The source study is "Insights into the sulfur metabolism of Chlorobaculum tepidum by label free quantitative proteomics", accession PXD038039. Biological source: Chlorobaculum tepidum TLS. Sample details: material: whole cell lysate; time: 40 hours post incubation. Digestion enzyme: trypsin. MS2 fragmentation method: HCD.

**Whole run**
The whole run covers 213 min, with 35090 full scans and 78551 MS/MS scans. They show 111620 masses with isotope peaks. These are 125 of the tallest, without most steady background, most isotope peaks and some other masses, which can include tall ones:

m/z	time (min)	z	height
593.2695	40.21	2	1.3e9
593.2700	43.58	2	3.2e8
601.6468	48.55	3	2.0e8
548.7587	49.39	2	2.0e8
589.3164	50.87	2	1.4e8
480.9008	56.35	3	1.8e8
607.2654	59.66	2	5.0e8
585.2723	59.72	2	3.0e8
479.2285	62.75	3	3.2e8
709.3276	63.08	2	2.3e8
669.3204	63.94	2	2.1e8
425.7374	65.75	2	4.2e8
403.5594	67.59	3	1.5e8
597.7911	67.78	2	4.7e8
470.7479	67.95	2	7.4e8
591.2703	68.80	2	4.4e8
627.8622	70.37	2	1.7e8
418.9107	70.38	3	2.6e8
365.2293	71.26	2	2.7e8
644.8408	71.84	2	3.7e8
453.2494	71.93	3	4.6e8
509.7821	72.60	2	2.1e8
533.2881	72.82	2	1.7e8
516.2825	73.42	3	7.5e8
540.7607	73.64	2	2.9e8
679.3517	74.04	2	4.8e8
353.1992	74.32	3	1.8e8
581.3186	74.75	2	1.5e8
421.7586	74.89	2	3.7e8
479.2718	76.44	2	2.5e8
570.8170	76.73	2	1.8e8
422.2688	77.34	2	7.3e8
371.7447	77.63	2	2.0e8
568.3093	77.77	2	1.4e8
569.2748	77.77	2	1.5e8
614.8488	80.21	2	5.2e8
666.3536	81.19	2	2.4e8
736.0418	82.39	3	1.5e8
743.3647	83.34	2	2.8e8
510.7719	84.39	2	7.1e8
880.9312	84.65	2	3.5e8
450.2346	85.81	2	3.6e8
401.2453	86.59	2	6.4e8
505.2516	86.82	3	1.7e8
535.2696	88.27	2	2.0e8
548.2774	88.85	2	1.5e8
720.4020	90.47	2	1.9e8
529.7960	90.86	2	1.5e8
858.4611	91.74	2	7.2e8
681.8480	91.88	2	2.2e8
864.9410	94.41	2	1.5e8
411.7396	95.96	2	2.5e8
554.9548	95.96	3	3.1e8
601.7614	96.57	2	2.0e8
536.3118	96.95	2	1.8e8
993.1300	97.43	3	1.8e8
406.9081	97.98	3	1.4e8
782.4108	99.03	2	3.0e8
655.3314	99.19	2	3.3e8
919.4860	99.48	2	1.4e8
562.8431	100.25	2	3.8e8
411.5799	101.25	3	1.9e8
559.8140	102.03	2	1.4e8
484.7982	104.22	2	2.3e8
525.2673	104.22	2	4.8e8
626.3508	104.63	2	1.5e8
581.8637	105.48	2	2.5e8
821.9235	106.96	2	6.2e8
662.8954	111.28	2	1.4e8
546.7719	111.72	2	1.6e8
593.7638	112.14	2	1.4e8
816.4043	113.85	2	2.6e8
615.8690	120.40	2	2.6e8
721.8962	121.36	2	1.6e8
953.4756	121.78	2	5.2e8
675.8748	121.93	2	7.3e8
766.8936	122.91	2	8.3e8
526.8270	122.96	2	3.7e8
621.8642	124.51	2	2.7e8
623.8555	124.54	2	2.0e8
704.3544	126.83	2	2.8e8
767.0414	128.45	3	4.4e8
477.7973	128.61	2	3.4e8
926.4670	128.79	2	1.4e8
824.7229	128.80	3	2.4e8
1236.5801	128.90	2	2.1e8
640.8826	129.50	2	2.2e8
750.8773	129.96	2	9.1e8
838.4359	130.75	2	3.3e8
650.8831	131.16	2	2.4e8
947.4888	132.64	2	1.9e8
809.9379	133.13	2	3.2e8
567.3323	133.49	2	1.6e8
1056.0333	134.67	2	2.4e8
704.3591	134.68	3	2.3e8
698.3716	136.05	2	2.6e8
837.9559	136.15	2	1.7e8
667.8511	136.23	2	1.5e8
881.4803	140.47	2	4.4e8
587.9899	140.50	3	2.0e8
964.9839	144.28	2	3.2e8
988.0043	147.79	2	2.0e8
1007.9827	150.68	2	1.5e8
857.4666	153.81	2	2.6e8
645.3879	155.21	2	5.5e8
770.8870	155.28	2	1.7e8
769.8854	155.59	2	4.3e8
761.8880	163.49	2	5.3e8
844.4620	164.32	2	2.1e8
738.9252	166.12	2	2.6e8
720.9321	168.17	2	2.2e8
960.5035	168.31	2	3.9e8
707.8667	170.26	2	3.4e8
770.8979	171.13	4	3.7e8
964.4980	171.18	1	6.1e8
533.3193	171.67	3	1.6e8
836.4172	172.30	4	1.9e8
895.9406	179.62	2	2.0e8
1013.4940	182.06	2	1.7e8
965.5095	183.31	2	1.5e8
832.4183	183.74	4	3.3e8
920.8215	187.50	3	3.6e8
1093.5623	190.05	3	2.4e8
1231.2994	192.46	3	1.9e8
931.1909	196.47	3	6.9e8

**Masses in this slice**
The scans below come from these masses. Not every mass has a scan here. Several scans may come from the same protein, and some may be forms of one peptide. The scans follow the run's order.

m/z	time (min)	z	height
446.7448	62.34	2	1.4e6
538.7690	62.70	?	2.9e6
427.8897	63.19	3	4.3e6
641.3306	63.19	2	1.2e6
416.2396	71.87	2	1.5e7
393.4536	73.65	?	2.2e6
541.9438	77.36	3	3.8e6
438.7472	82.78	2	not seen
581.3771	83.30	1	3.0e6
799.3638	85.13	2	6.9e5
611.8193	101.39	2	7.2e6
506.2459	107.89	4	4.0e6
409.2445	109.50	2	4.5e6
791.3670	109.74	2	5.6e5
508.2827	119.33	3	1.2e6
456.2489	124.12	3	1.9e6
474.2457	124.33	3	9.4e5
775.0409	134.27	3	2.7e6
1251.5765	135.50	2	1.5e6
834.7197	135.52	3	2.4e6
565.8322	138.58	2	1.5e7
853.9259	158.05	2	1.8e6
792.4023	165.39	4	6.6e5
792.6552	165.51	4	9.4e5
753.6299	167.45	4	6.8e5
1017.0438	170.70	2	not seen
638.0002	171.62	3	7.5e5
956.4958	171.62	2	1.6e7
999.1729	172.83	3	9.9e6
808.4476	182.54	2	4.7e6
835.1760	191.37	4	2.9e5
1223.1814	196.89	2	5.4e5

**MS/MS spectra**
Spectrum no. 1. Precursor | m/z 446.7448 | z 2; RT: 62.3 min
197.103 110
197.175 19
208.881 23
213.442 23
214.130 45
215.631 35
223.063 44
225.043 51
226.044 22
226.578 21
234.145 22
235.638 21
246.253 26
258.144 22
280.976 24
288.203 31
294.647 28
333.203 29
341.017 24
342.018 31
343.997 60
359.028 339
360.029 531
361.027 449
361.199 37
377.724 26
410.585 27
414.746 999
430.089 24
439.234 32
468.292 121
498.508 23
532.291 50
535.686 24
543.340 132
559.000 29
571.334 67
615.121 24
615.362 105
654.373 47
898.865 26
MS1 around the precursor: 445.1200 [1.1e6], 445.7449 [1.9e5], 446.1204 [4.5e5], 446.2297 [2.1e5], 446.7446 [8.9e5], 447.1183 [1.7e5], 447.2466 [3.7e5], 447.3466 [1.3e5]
Fragment assignments:
197.103 → b2-NH3
214.130 → b2
333.203 → a3
361.199 → b3
414.746 → parent-CH4SO^2
468.292 → y4-CH4SO
532.291 → y4
543.340 → a5
571.334 → b5
615.362 → y5-CH4SO
654.373 → b6-CH4SO
Candidate sequences: {"GRFPIM[Oxidation]R": "90%"}

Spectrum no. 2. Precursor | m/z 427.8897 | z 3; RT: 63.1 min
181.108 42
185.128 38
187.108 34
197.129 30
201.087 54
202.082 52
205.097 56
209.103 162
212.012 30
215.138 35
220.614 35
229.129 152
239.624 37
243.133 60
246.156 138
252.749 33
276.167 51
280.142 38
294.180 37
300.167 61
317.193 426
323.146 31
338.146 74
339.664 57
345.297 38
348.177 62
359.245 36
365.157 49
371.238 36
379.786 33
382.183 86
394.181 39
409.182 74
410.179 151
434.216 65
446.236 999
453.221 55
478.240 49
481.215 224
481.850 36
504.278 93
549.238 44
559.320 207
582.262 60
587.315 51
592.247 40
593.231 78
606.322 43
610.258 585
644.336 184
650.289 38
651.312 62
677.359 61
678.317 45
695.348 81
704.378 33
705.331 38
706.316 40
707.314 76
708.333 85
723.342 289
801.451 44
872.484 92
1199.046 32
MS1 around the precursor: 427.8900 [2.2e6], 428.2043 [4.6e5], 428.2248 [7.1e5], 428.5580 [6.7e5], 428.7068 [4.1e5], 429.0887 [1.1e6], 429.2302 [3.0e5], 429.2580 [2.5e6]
Fragment assignments:
181.108 → int. AH-CO
201.087 → int. AE
202.082 → b2
209.103 → int. AH
215.138 → int. EL-CO
229.129 → y2-NH3
243.133 → int. EL
246.156 → y2
280.142 → int. AHA
300.167 → y3-NH3
317.193 → y3
323.146 → int. NAH
338.146 → int. HAE
382.183 → a4
394.181 → int. NAHA
409.182 → int. AHAE
410.179 → b4
446.236 → y4
453.221 → a5
481.215 → b5
559.320 → y5
582.262 → a6
592.247 → b6-H2O
593.231 → b6-NH3
610.258 → b6
695.348 → a7
705.331 → b7-H2O
706.316 → b7-NH3
723.342 → b7
801.451 → y7
872.484 → y8
Candidate sequences: {"SNAHAELIEAAR": "99%"}

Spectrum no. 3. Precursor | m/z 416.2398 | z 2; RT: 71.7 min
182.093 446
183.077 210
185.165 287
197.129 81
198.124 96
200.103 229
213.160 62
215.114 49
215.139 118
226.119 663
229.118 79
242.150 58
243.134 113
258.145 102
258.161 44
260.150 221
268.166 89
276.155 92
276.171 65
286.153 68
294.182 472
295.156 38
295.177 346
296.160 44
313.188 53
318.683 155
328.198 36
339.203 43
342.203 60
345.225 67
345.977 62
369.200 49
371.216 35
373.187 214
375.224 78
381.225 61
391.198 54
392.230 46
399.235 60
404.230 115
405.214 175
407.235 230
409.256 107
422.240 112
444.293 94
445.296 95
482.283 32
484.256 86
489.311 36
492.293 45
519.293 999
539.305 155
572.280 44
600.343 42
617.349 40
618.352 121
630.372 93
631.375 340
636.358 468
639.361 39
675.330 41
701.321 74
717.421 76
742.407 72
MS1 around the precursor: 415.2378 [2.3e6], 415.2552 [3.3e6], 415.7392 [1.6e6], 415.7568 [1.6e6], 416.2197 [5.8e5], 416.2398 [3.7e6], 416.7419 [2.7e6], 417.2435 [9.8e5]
Fragment assignments:
182.093 → b2-H2O
183.077 → b2-NH3
198.124 → int. PQ-CO
200.103 → b2
226.119 → int. PQ
260.150 → y4^2
276.171 → y2-H2O
294.182 → y2
295.177 → b3-H2O
296.160 → b3-NH3
313.188 → b3
339.203 → int. IPQ
373.187 → int. PQF
392.230 → b4-H2O
404.230 → y3-H2O
405.214 → y3-NH3
407.235 → parent-H2O^2
422.240 → y3
519.293 → y4
Candidate sequences: {"QAIPQFK": "95%"}

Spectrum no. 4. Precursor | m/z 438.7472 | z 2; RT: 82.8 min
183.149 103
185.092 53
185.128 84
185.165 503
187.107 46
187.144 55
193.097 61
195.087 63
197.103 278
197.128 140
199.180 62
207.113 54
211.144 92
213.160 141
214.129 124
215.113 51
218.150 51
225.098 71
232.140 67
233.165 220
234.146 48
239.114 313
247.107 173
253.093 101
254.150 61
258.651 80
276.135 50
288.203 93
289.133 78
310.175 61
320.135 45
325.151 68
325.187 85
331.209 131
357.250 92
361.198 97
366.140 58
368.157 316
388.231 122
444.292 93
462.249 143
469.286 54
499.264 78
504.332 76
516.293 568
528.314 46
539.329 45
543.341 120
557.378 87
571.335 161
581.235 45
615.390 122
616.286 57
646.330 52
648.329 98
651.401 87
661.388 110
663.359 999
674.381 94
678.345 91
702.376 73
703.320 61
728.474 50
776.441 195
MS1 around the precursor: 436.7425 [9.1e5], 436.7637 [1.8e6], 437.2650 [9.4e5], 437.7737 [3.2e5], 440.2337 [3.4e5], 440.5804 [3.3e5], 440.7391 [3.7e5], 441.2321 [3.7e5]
Compared with scan 1, the neutral mass is about 16.00 Da lighter. The peaks in common include scan 1's b2, b3 and b5. Shifted by that mass: that scan's y4 to 516.293.
Fragment assignments:
197.103 → b2-NH3
214.129 → b2
258.651 → y4^2
289.133 → y2-NH3
361.198 → b3
499.264 → y4-NH3
516.293 → y4
543.341 → a5
571.335 → b5
646.330 → y5-NH3
663.359 → y5
674.381 → a6
702.376 → b6
Candidate sequences: {"GRFPIMR": "95%"}

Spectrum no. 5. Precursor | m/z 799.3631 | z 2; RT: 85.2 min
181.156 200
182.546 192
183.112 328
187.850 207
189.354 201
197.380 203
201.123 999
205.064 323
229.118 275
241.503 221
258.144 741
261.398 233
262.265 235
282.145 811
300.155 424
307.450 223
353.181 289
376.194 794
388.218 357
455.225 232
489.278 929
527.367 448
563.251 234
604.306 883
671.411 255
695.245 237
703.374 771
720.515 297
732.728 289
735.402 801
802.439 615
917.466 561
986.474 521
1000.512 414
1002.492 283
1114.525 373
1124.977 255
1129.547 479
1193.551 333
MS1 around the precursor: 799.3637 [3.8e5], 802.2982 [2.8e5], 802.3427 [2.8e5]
Fragment assignments:
183.112 → b2-H2O
201.123 → b2
205.064 → int. GM[Oxidation]
229.118 → int. DI
258.144 → b3
376.194 → y3
489.278 → y4
604.306 → y5
703.374 → y6
802.439 → y7
917.466 → y8
1000.512 → y9-CH4SO
1129.547 → y10-CH4SO
1193.551 → y10
Candidate sequences: {"SIGM[Oxidation]EM[Oxidation]DVVDISNR": "99%"}

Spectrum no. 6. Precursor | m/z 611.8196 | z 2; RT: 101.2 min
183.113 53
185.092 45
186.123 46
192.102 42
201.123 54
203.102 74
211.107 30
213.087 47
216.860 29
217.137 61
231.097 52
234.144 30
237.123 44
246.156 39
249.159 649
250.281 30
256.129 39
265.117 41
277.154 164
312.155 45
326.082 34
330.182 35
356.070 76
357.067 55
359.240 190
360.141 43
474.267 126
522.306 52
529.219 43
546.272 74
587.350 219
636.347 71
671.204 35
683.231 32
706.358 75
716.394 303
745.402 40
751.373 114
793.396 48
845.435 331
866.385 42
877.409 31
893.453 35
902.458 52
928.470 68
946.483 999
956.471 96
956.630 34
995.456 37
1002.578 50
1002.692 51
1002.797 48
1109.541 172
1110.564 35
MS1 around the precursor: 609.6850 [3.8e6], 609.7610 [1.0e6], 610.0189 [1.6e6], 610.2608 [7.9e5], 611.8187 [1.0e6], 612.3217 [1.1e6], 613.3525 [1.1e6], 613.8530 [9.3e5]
Fragment assignments:
203.102 → int. TE-CO
213.087 → int. TE-H2O
231.097 → int. TE
237.123 → int. YT-CO
246.156 → y2
249.159 → a2
265.117 → int. YT
277.154 → b2
359.240 → y3
360.141 → int. TEE
474.267 → y4
546.272 → y9-H2O^2
587.350 → y5
716.394 → y6
845.435 → y7
928.470 → y8-H2O
946.483 → y8
1109.541 → y9
Candidate sequences: {"LYTEELDIAR": "99%"}

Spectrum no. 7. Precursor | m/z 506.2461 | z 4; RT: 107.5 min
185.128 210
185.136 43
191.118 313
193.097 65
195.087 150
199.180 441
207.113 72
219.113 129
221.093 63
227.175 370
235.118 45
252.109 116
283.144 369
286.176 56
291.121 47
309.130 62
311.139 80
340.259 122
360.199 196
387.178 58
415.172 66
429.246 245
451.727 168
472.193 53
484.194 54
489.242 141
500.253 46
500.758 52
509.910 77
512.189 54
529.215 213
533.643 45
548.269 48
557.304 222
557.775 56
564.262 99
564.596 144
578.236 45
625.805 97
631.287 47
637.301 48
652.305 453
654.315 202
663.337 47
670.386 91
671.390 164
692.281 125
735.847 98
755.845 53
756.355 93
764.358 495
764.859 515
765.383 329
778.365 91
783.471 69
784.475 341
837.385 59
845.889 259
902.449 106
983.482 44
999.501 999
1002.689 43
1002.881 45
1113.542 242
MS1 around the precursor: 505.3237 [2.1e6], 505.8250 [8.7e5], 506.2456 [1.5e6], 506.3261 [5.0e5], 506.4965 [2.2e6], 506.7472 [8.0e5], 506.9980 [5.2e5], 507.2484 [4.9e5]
Fragment assignments:
185.128 → b2
191.118 → int. AF-CO
193.097 → int. YG-CO
195.087 → int. GH
219.113 → int. AF
221.093 → int. YG
235.118 → int. PH
252.109 → int. HN
283.144 → int. FY-CO
309.130 → int. GHN
311.139 → int. FY
360.199 → y3
415.172 → int. GYGH
451.727 → y7^2
472.193 → int. YGHN
489.242 → y4
500.253 → y8^2
500.758 → y8^2+i
509.910 → y13^3
548.269 → y9-H2O^2
564.262 → y14^3
564.596 → y14^3+i
625.805 → y10^2
652.305 → y5
654.315 → y11^2
735.847 → y12^2
755.845 → y13-NH3^2
764.358 → y13^2
764.859 → y13^2+i
765.383 → y6
845.889 → y14^2
902.449 → y7
999.501 → y8
1113.542 → y9
Candidate sequences: {"LAFYGYGHNPHLYEGQR": "99%"}
Probably mixed in: IILLGAPGAGK, charge 2, m/z 505.32; its peaks: b2 227.175, b3 340.259, y5 429.246, y7 557.304, y8 670.386, y9 783.471

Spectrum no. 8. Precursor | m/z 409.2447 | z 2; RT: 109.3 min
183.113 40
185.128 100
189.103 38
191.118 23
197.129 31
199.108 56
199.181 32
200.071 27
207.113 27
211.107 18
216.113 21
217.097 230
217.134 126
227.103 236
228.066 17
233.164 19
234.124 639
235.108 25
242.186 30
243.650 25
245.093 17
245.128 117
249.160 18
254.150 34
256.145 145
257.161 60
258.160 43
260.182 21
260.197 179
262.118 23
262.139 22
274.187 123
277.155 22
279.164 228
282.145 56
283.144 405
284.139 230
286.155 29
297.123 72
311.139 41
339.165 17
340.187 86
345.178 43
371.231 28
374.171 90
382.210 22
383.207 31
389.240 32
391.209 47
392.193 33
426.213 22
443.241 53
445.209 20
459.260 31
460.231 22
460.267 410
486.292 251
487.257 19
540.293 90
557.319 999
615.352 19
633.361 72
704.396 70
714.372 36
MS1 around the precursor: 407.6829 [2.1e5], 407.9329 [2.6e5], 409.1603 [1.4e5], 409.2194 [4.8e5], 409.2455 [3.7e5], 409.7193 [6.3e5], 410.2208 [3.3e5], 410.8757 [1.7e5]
Fragment assignments:
185.128 → b2
242.186 → y2-H2O
243.650 → y4^2
260.197 → y2
371.231 → y3-H2O
389.240 → y3
486.292 → y4
615.352 → y5-H2O
633.361 → y5
704.396 → y6
Candidate sequences: {"LAFPEIK": "90%"}

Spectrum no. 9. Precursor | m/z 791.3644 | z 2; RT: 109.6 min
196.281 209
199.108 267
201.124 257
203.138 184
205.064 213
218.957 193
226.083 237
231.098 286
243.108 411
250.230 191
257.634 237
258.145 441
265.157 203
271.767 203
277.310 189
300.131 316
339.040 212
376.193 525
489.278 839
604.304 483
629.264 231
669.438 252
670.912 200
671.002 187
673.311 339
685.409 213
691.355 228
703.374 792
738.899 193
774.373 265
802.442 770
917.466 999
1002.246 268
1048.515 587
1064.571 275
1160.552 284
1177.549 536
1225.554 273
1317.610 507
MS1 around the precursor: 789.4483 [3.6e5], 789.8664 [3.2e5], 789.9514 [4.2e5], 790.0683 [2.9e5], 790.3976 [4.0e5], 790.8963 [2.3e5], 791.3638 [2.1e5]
Compared with scan 5, this peptide measures about 16.00 Da lighter. The peaks in common include that scan's b2, b3, y3, y4, y5, y6, y7 and y8. Shifted by that mass: that scan's y10 to 1177.549.
Fragment assignments:
201.124 → b2
205.064 → int. GM[Oxidation]
258.145 → b3
376.193 → y3
489.278 → y4
604.304 → y5
703.374 → y6
802.442 → y7
917.466 → y8
1048.515 → y9
1177.549 → y10
1317.610 → y12-CH4SO
Candidate sequences: {"SIGM[Oxidation]EMDVVDISNR": "99%"}

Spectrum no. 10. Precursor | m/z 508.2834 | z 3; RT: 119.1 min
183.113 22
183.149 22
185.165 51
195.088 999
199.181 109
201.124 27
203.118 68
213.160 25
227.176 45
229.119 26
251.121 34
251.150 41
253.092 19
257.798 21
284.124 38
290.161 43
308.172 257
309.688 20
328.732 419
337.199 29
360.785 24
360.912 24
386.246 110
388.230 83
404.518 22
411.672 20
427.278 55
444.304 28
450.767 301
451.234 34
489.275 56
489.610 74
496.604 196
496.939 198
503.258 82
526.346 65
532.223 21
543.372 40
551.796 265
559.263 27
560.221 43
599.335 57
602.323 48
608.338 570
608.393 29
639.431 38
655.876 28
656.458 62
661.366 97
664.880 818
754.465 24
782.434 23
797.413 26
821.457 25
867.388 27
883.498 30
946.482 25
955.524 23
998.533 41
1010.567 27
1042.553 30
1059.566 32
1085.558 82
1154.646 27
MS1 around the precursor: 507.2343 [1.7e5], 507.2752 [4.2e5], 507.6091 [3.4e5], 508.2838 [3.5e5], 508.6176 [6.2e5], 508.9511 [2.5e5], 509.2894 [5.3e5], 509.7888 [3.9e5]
Fragment assignments:
183.113 → int. LS-H2O
185.165 → int. LV-CO
195.088 → b2
199.181 → int. LL-CO
201.124 → int. LS
213.160 → int. LV
227.176 → int. LL
229.119 → int. DL
251.150 → int. HL
290.161 → b3-H2O
308.172 → b3
328.732 → y5^2
386.246 → y6^2
427.278 → y3-NH3
444.304 → y3
450.767 → y7^2
489.275 → y12^3
489.610 → y12^3+i
526.346 → y4-NH3
543.372 → y4
551.796 → y9^2
599.335 → y10-H2O^2
608.338 → y10^2
639.431 → y5-NH3
655.876 → y11-H2O^2
656.458 → y5
664.880 → y11^2
867.388 → b8
883.498 → y7-NH3
998.533 → y8-NH3
1085.558 → y9-NH3
Candidate sequences: {"GHLLSDEDLVLRR": "99%"}

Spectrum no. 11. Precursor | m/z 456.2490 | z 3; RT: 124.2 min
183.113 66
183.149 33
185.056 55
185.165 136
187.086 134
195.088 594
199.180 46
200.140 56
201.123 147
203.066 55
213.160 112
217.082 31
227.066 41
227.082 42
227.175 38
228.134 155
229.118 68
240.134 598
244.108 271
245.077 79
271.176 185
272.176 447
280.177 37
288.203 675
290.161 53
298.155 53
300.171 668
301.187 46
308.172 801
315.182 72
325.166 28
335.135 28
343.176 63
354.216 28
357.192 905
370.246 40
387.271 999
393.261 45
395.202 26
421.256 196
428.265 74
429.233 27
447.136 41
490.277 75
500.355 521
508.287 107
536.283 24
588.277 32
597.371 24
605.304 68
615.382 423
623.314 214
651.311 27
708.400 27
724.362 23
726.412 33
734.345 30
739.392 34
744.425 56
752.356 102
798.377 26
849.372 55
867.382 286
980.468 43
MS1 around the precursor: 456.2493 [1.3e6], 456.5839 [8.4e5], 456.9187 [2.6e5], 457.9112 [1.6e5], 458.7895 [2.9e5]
Compared with scan 10, this peptide measures about 156.10 Da lighter. Recurring here: scan 10's b2, b3 and b8. Moved by the same mass: scan 10's y3 to 288.203 (y2 here), y4 to 387.271 (y3 here), y5 to 500.355 (y4 here).
Fragment assignments:
183.113 → int. LS-H2O
185.056 → int. SD-H2O
185.165 → int. LV-CO
195.088 → b2
199.180 → int. LL-CO
201.123 → int. LS
203.066 → int. SD
213.160 → int. LV
217.082 → int. DE-CO
227.066 → int. DE-H2O
227.175 → int. LL
229.118 → int. DL
245.077 → int. DE
271.176 → y2-NH3
280.177 → a3
288.203 → y2
290.161 → b3-H2O
308.172 → b3
370.246 → y3-NH3
387.271 → y3
393.261 → a4
421.256 → b4
429.233 → int. LLSD
447.136 → int. SDED
490.277 → b5-H2O
500.355 → y4
508.287 → b5
597.371 → y5-H2O
605.304 → b6-H2O
615.382 → y5
623.314 → b6
724.362 → a7
726.412 → y6-H2O
734.345 → b7-H2O
744.425 → y6
752.356 → b7
849.372 → b8-H2O
867.382 → b8
980.468 → b9
Candidate sequences: {"GHLLSDEDLVLR": "99%"}

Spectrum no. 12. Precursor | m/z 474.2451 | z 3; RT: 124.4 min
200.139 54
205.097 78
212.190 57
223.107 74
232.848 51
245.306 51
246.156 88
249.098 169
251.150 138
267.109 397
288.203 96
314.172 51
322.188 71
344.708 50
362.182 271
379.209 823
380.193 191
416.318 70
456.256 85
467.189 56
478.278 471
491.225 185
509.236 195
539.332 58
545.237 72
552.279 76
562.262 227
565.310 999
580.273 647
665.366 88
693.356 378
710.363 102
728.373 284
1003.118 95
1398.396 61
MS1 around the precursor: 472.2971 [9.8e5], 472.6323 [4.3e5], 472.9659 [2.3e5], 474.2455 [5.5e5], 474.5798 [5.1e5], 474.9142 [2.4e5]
Fragment assignments:
205.097 → int. GF
249.098 → b2-H2O
251.150 → int. HL
267.109 → b2
314.172 → int. LEA
322.188 → y2
362.182 → b3-H2O
379.209 → y3
380.193 → b3
478.278 → y4
491.225 → b4-H2O
509.236 → b4
552.279 → a5
562.262 → b5-H2O
565.310 → y5
580.273 → b5
665.366 → a6
693.356 → b6
710.363 → y6-H2O
728.373 → y6
Candidate sequences: {"EHLEALYSVGFR": "99%"}

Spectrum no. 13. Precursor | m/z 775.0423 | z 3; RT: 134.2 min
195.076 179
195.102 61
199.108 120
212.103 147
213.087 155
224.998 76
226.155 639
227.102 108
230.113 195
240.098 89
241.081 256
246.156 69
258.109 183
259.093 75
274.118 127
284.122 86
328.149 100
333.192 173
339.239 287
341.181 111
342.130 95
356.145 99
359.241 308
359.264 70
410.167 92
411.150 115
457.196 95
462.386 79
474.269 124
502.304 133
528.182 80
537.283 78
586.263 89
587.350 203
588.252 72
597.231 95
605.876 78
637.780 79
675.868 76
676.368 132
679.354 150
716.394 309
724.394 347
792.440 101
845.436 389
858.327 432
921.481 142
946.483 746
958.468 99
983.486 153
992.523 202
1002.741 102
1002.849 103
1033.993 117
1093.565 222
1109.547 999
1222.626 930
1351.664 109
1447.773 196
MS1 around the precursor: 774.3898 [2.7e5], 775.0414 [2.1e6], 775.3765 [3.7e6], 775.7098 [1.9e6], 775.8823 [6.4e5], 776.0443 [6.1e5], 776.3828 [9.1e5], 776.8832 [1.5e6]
Compared with scan 6, the neutral mass is about 1100.48 Da heavier. Shared peaks include scan 6's y2, y3, y4, y5, y6, y7, y8 and y9.
Fragment assignments:
213.087 → int. DP
226.155 → int. PK
230.113 → a2
240.098 → b2-H2O
241.081 → b2-NH3
246.156 → y2
258.109 → b2
259.093 → int. EE
274.118 → int. SW
339.239 → int. PKL
341.181 → int. DPK
342.130 → b3-NH3
359.241 → y3
474.269 → y4
502.304 → int. PKLY
587.350 → y5
675.868 → y11^2
716.394 → y6
724.394 → y12^2
845.436 → y7
858.327 → b7-H2O
946.483 → y8
1109.547 → y9
1222.626 → y10
1447.773 → y12
Candidate sequences: {"QETSWEDPKLYTEELDIAR": "99%"}
Probably mixed in: TPEETAELAAGFWK, charge 2, m/z 775.38; its peaks: b2 199.108, b3 328.149, y2 333.192, b4 457.196, y4 537.283, y6 679.354, y7 792.440, y8 921.481, y9 992.523, y10 1093.565

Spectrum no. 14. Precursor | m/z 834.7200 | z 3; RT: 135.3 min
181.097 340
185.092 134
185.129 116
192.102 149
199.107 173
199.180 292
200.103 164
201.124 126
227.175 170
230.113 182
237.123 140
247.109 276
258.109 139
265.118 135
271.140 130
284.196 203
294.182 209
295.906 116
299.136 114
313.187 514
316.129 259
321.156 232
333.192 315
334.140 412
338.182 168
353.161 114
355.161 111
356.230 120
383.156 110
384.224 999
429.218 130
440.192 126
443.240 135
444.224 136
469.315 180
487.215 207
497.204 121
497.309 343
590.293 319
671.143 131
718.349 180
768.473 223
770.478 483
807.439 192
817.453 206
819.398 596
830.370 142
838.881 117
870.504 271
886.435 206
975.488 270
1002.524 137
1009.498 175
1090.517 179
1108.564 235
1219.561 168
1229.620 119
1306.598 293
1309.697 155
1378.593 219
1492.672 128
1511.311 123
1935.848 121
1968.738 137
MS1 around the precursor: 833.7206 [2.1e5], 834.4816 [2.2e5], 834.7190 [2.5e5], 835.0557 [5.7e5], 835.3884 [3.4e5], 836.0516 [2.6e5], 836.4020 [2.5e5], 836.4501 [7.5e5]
Fragment assignments:
237.123 → a2
247.109 → b2-H2O
265.118 → b2
333.192 → y2
334.140 → b3-H2O
443.240 → y3-H2O
444.224 → y3-NH3
487.215 → int. TQEQ
497.204 → b4-H2O
590.293 → y4
718.349 → y5
819.398 → y6
830.370 → y14-NH3^2
838.881 → y14^2
975.488 → y8
1090.517 → y9
1219.561 → y10
1306.598 → y11
1492.672 → y12
Candidate sequences: {"YTSYPTIPSWSEDGVTQEQWK": "99%"}

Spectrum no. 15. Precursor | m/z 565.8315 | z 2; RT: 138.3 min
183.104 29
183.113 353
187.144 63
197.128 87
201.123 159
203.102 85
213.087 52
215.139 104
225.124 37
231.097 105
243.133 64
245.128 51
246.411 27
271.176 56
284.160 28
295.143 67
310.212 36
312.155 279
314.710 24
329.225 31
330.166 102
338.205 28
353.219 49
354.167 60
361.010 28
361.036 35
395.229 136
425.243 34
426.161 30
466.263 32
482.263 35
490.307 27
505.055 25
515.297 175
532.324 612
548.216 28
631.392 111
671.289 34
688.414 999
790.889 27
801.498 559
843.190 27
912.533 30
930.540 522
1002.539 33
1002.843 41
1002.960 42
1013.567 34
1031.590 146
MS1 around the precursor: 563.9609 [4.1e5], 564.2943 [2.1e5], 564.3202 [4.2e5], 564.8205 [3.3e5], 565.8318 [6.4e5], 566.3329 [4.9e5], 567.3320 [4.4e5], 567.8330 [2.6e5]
Fragment assignments:
183.113 → b2-H2O
197.128 → int. VP
201.123 → b2
203.102 → int. TE-CO
213.087 → int. TE-H2O
215.139 → int. EI-CO
225.124 → int. EI-H2O
231.097 → int. TE
243.133 → int. EI
245.128 → int. PF
271.176 → y2-NH3
312.155 → b3-H2O
330.166 → b3
425.243 → b4-H2O
482.263 → b5-H2O
515.297 → y4-NH3
532.324 → y4
631.392 → y5
688.414 → y6
801.498 → y7
912.533 → y8-H2O
930.540 → y8
1031.590 → y9
Candidate sequences: {"VTEIGVPFLR": "99%"}

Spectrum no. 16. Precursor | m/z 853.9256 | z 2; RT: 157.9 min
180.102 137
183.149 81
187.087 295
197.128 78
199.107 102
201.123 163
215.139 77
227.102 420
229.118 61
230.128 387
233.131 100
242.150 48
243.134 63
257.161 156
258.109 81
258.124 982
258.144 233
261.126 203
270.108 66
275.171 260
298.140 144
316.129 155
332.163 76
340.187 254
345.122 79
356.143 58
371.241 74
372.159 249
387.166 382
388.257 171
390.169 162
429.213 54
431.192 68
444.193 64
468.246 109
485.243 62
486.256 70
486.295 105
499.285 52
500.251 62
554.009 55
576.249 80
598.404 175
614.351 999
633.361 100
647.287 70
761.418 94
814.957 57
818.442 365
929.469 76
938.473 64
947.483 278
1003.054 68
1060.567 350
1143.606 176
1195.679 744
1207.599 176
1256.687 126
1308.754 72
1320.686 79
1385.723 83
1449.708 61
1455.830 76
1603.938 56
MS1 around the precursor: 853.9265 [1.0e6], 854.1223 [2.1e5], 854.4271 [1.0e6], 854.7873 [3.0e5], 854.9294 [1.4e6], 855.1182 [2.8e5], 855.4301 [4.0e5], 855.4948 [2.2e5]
Fragment assignments:
199.107 → int. PE-CO
215.139 → int. EI-CO
227.102 → int. PE
230.128 → a2
233.131 → int. IM[Oxidation]-CO
242.150 → int. IQ
243.134 → int. EI
257.161 → y2-H2O
258.124 → b2
258.144 → y2-NH3
261.126 → int. IM[Oxidation]
275.171 → y2
316.129 → int. WE
340.187 → int. PEI
372.159 → int. EIM[Oxidation]-H2O
387.166 → b3
388.257 → y3
390.169 → int. EIM[Oxidation]
429.213 → int. WEI
431.192 → int. EGFP
468.246 → int. PEIQ
499.285 → y4-H2O
500.251 → b4
576.249 → int. WEIM[Oxidation]
614.351 → y5
647.287 → b5
761.418 → y6
818.442 → y7
929.469 → y8-H2O
947.483 → y8
1060.567 → y9
1143.606 → y10-CH4SO
1207.599 → y10
1256.687 → y11-CH4SO
1320.686 → y11
1385.723 → y12-CH4SO
Candidate sequences: {"AWEIM[Oxidation]LEGFPEIQK": "99%"}
Probably mixed in: GGM[Oxidation]TVSLSGVEAFLPGSQIDVKPVR, charge 3, m/z 854.12; its peaks: y3 371.241, y5 598.404, y11 1195.679, y12 1308.754, y13 1455.830

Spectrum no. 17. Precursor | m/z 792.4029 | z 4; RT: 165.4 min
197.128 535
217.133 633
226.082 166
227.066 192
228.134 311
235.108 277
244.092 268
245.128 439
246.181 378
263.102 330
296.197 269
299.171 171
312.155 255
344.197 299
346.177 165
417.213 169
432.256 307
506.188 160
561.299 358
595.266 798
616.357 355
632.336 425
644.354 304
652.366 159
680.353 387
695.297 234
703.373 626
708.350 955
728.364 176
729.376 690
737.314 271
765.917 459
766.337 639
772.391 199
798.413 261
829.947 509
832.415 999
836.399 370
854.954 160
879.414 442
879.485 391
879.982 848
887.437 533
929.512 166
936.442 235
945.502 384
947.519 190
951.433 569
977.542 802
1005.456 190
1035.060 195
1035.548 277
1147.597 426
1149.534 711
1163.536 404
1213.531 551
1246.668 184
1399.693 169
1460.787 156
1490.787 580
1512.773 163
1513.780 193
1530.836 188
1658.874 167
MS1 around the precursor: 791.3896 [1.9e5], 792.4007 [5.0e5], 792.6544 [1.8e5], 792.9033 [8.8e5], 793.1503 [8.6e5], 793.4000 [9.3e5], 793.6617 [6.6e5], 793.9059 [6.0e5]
Fragment assignments:
246.181 → y2
296.197 → int. PVV
299.171 → int. GIQ
312.155 → int. DPV
506.188 → int. QDFD
595.266 → b5
644.354 → b6-CH4SO
680.353 → a6
708.350 → b6
765.917 → y13^2
829.947 → y14^2
879.485 → y15^2
887.437 → b8-CH4SO
929.512 → y8-H2O
947.519 → y8
951.433 → b8
977.542 → y17^2
1035.060 → y18^2
1149.534 → b10-CH4SO
1213.531 → b10
1530.836 → y13
1658.874 → y14
Candidate sequences: {"RM[Oxidation]SFGIQDFDPVVQAEINRPQSFELVK": "90%"}

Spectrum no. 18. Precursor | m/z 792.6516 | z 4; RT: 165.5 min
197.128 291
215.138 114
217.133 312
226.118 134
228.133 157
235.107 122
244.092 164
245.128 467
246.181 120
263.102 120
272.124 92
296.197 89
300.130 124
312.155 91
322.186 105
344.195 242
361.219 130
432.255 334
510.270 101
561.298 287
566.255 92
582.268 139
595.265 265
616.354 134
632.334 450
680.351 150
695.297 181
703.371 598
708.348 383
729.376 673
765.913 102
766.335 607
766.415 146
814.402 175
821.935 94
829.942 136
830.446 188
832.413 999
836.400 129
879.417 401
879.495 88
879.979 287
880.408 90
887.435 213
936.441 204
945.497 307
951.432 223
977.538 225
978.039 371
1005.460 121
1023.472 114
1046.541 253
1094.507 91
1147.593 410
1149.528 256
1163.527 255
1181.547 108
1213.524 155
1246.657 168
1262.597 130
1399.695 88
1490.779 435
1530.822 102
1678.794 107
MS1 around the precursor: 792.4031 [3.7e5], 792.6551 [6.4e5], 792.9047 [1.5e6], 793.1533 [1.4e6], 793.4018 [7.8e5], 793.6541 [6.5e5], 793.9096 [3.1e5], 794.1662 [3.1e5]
Compared with scan 17, the neutral mass is about 0.99 Da heavier. Recurring here: scan 17's b5, b6, b8, b10, y2, y13 and y13^2. Shifted by that mass, divided by the ion's charge: that scan's y14^2 to 830.446, y15^2 to 879.979, y17^2 to 978.039.
Fragment assignments:
246.181 → y2
595.265 → b5
680.351 → a6
708.348 → b6
765.913 → y13^2
766.415 → y13^2+i
821.935 → y14-NH3^2
830.446 → y14^2
836.400 → b7
879.979 → y15^2
887.435 → b8-CH4SO
951.432 → b8
978.039 → y17^2
1149.528 → b10-CH4SO
1213.524 → b10
1530.822 → y13
Candidate sequences: {"RM[Oxidation]SFGIQDFDPVVQ[Deamidated]AEINRPQSFELVK": "60%", "RM[Oxidation]SFGIQDFDPVVQAEINRPQSFELVK as its M+1 isotope": "10%", "RM[Oxidation]SFGIQDFDPVVQAEIN[Deamidated]RPQSFELVK": "10%"}

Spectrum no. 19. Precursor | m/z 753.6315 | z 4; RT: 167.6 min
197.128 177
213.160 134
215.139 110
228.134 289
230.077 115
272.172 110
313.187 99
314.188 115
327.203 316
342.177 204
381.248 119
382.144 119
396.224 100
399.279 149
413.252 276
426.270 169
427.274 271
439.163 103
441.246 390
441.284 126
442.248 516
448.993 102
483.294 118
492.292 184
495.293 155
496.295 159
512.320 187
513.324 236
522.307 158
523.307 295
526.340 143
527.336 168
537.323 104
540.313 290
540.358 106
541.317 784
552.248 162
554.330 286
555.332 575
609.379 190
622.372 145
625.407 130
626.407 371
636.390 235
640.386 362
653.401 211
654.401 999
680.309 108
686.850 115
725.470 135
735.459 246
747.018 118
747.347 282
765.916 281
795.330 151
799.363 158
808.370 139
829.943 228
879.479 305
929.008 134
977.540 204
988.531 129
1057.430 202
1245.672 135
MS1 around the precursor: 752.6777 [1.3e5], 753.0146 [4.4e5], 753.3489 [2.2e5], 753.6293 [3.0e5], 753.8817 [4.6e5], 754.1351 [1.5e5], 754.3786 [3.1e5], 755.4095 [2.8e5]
Fragment assignments:
382.144 → b3
439.163 → b4
552.248 → b5
680.309 → b6
765.916 → y13^2
795.330 → b7
829.943 → y14^2
879.479 → y15^2
929.008 → y16^2
977.540 → y17^2
1057.430 → b9
Candidate sequences: {"M[Oxidation]SFGIQDFDPVVQAEINRPQSFELVK as its M+1 isotope": "90%"}

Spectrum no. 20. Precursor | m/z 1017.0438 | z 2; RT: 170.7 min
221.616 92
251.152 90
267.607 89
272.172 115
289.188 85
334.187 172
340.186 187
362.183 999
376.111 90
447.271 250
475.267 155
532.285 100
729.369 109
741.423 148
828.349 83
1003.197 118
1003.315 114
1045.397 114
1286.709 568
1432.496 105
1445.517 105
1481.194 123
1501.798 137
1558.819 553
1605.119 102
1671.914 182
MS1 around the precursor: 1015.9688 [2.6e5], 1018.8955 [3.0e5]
Fragment assignments:
251.152 → int. LH
334.187 → a3
362.183 → b3
447.271 → a4
475.267 → b4
532.285 → b5
729.369 → b8-H2O
741.423 → y6
1286.709 → y11
1501.798 → y14
1558.819 → y15
1671.914 → y16
Candidate sequences: {"[Glu->pyro-Glu]-ELHIGGGTPTFLSPENLIR": "40%"}

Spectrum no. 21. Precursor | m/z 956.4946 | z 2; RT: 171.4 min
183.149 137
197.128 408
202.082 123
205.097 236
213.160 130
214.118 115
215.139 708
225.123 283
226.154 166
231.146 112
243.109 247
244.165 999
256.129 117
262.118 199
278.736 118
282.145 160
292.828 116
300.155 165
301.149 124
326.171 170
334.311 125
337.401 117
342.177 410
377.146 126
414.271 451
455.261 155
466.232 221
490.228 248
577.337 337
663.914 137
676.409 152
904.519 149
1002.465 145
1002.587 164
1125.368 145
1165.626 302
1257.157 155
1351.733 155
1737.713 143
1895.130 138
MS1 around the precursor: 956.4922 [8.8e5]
Fragment assignments:
202.082 → int. NS
205.097 → int. GF
213.160 → int. LV
214.118 → int. VN
215.139 → a2
225.123 → b2-H2O
226.154 → y2-H2O
244.165 → y2
262.118 → int. FN
282.145 → b3-H2O
300.155 → b3
301.149 → int. NSV
377.146 → int. NFD
414.271 → y4
490.228 → int. NFDL
577.337 → y5
676.409 → y6
904.519 → y8
1165.626 → y10
1351.733 → y12
Candidate sequences: {"EIGFNSVNFDLVYGLPK": "99%"}

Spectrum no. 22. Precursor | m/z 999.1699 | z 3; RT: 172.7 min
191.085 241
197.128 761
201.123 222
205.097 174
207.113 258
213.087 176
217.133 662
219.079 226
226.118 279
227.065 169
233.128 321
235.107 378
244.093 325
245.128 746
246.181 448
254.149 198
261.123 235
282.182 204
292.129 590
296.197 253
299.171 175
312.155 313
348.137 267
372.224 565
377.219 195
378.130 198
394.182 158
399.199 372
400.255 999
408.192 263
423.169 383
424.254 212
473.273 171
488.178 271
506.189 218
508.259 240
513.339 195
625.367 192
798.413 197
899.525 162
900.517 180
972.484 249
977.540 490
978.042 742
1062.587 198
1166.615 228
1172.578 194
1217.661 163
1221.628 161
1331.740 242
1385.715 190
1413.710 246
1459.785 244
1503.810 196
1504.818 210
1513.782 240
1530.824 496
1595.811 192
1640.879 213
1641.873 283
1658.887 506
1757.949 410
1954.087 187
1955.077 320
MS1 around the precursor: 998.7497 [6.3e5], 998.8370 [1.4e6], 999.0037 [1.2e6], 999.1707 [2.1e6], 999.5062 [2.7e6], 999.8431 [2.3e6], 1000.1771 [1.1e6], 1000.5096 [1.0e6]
Fragment assignments:
191.085 → a2
219.079 → b2
246.181 → y2
292.129 → int. SFG
296.197 → int. PVV
299.171 → int. GIQ
312.155 → int. DPV
348.137 → b3-H2O
378.130 → int. DFD
423.169 → b4
424.254 → int. PVVQ
506.189 → int. QDFD
977.540 → y17^2
978.042 → y17^2+i
1217.661 → y10
1221.628 → y21-NH3^2
1459.785 → y12
1530.824 → y13
1640.879 → y14-H2O
1641.873 → y14-H2O+i
1658.887 → y14
1757.949 → y15
1954.087 → y17
1955.077 → y17+i
Candidate sequences: {"MSFGIQDFDPVVQAEINRPQSFELVK as its M+1 isotope": "80%", "MSFGIQ[Deamidated]DFDPVVQAEINRPQSFELVK": "10%"}

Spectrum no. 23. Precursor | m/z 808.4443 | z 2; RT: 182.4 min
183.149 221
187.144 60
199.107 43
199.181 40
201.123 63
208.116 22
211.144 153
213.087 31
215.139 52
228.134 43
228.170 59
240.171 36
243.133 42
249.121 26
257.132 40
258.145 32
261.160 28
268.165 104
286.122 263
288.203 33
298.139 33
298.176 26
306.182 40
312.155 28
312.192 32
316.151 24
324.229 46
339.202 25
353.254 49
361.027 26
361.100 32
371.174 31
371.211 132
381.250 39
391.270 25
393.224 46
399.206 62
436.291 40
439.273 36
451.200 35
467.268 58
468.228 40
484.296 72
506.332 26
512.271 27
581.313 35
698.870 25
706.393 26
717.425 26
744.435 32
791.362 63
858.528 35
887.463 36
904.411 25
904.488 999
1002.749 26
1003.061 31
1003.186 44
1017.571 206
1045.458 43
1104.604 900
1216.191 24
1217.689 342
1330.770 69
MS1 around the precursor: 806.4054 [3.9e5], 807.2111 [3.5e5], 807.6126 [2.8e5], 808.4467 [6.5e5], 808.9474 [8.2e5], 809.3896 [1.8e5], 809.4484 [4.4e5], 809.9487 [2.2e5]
Fragment assignments:
183.149 → int. PL-CO
187.144 → int. TL-CO
199.107 → int. PT
201.123 → int. LS
211.144 → int. PL
215.139 → int. TL
268.165 → int. GPL
286.122 → b3
298.176 → int. SLP
312.192 → int. LPT
324.229 → int. PLL
371.211 → a4
381.250 → int. GPLL
393.224 → y3
399.206 → b4
512.271 → int. PTLAE
581.313 → b6-H2O
706.393 → y6
887.463 → y8-NH3
904.488 → y8
1017.571 → y9
1104.604 → y10
1217.689 → y11
1330.770 → y12
Candidate sequences: {"MGPLLSLPTLAEAFR": "99%"}

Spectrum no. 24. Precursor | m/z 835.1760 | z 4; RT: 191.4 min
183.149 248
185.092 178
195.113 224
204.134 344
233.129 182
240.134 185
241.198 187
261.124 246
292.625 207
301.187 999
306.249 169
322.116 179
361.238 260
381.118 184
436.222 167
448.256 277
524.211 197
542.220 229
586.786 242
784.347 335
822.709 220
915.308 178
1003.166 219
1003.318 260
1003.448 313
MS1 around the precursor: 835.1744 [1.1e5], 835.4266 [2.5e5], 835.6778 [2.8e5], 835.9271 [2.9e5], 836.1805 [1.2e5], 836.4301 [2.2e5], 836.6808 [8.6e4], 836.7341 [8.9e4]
Fragment assignments:
185.092 → b2-H2O
204.134 → y2
233.129 → int. PY-CO
261.124 → int. PY
301.187 → y3
448.256 → y4
524.211 → b5-H2O
542.220 → b5
586.786 → b10^2
784.347 → b7
Candidate sequences: {"TTDHSLEKPYIDALIKEWQMYLDVFPGK": "60%"}

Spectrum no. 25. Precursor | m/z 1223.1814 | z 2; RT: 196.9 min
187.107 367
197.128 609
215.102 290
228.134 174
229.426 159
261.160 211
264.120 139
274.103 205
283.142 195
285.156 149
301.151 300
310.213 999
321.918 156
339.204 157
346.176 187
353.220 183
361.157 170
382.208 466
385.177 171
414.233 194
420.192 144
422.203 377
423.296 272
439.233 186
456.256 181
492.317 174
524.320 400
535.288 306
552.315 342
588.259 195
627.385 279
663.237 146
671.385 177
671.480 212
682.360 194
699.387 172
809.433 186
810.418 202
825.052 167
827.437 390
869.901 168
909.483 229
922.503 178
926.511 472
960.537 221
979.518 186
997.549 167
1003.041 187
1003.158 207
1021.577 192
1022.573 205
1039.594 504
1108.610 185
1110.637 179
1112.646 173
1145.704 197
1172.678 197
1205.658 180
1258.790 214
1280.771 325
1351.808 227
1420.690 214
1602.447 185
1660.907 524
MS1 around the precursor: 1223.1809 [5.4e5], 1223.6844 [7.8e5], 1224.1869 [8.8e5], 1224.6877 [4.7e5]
Fragment assignments: no assignments
Candidate sequences: no reliable match

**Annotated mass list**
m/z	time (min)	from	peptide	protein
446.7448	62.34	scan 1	GRFPIM[Oxidation]R	hemN
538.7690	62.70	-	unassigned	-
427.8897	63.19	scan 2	SNAHAELIEAAR	Transcriptional regulator (Q8KDP3)
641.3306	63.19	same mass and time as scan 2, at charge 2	SNAHAELIEAAR	Transcriptional regulator (Q8KDP3)
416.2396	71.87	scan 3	QAIPQFK	Transcriptional regulator (Q8KDP3)
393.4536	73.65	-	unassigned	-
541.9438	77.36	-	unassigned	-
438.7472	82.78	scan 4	GRFPIMR	hemN
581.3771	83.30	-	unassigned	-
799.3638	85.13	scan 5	SIGM[Oxidation]EM[Oxidation]DVVDISNR	Transcriptional regulator (Q8KDP3)
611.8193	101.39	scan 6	LYTEELDIAR	hemN
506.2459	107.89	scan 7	LAFYGYGHNPHLYEGQR	hemN
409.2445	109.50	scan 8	LAFPEIK	Transcriptional regulator (Q8KDP3)
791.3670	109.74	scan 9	SIGM[Oxidation]EMDVVDISNR	Transcriptional regulator (Q8KDP3)
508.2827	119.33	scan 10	GHLLSDEDLVLRR	hemN
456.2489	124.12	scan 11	GHLLSDEDLVLR	hemN
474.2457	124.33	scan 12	EHLEALYSVGFR	hemN
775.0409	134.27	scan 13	QETSWEDPKLYTEELDIAR	hemN
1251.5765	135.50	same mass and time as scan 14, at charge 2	YTSYPTIPSWSEDGVTQEQWK	hemN
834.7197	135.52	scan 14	YTSYPTIPSWSEDGVTQEQWK	hemN
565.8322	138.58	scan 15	VTEIGVPFLR	hemN
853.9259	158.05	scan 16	AWEIM[Oxidation]LEGFPEIQK	Transcriptional regulator (Q8KDP3)
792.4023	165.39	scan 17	RM[Oxidation]SFGIQDFDPVVQAEINRPQSFELVK	hemN
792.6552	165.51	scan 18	RM[Oxidation]SFGIQDFDPVVQ[Deamidated]AEINRPQSFELVK (uncertain)	hemN, if the peptide is right
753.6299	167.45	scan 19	M[Oxidation]SFGIQDFDPVVQAEINRPQSFELVK as its M+1 isotope	hemN
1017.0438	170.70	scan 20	[Glu->pyro-Glu]-ELHIGGGTPTFLSPENLIR (only a guess)	hemN, if the peptide is right
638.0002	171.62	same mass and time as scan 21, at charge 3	EIGFNSVNFDLVYGLPK	hemN
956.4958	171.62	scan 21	EIGFNSVNFDLVYGLPK	hemN
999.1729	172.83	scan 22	MSFGIQDFDPVVQAEINRPQSFELVK as its M+1 isotope (uncertain)	hemN
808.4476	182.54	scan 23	MGPLLSLPTLAEAFR	Transcriptional regulator (Q8KDP3)
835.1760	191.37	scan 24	TTDHSLEKPYIDALIKEWQMYLDVFPGK (uncertain)	hemN, if the peptide is right
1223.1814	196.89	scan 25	unassigned	-

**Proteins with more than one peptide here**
- Scans 1, 4, 6, 7, 10, 11, 12, 13, 14, 15, 17, 19, 21 and 22: 12 peptides of Coproporphyrinogen-III oxidase (hemN, Q8KFF5). These scans cover residues 20-40, 158-196, 204-220, 241-257, 357-376, 385-403 and 424-433 of its 476 residues. Scans 18, 20 and 24 may belong here too.
- Scans 2, 3, 5, 8, 9, 16 and 23: 6 peptides of Transcriptional regulator (CT1002, Q8KDP3). These scans cover residues 12-23, 41-54, 57-92 and 132-138 of its 171 residues.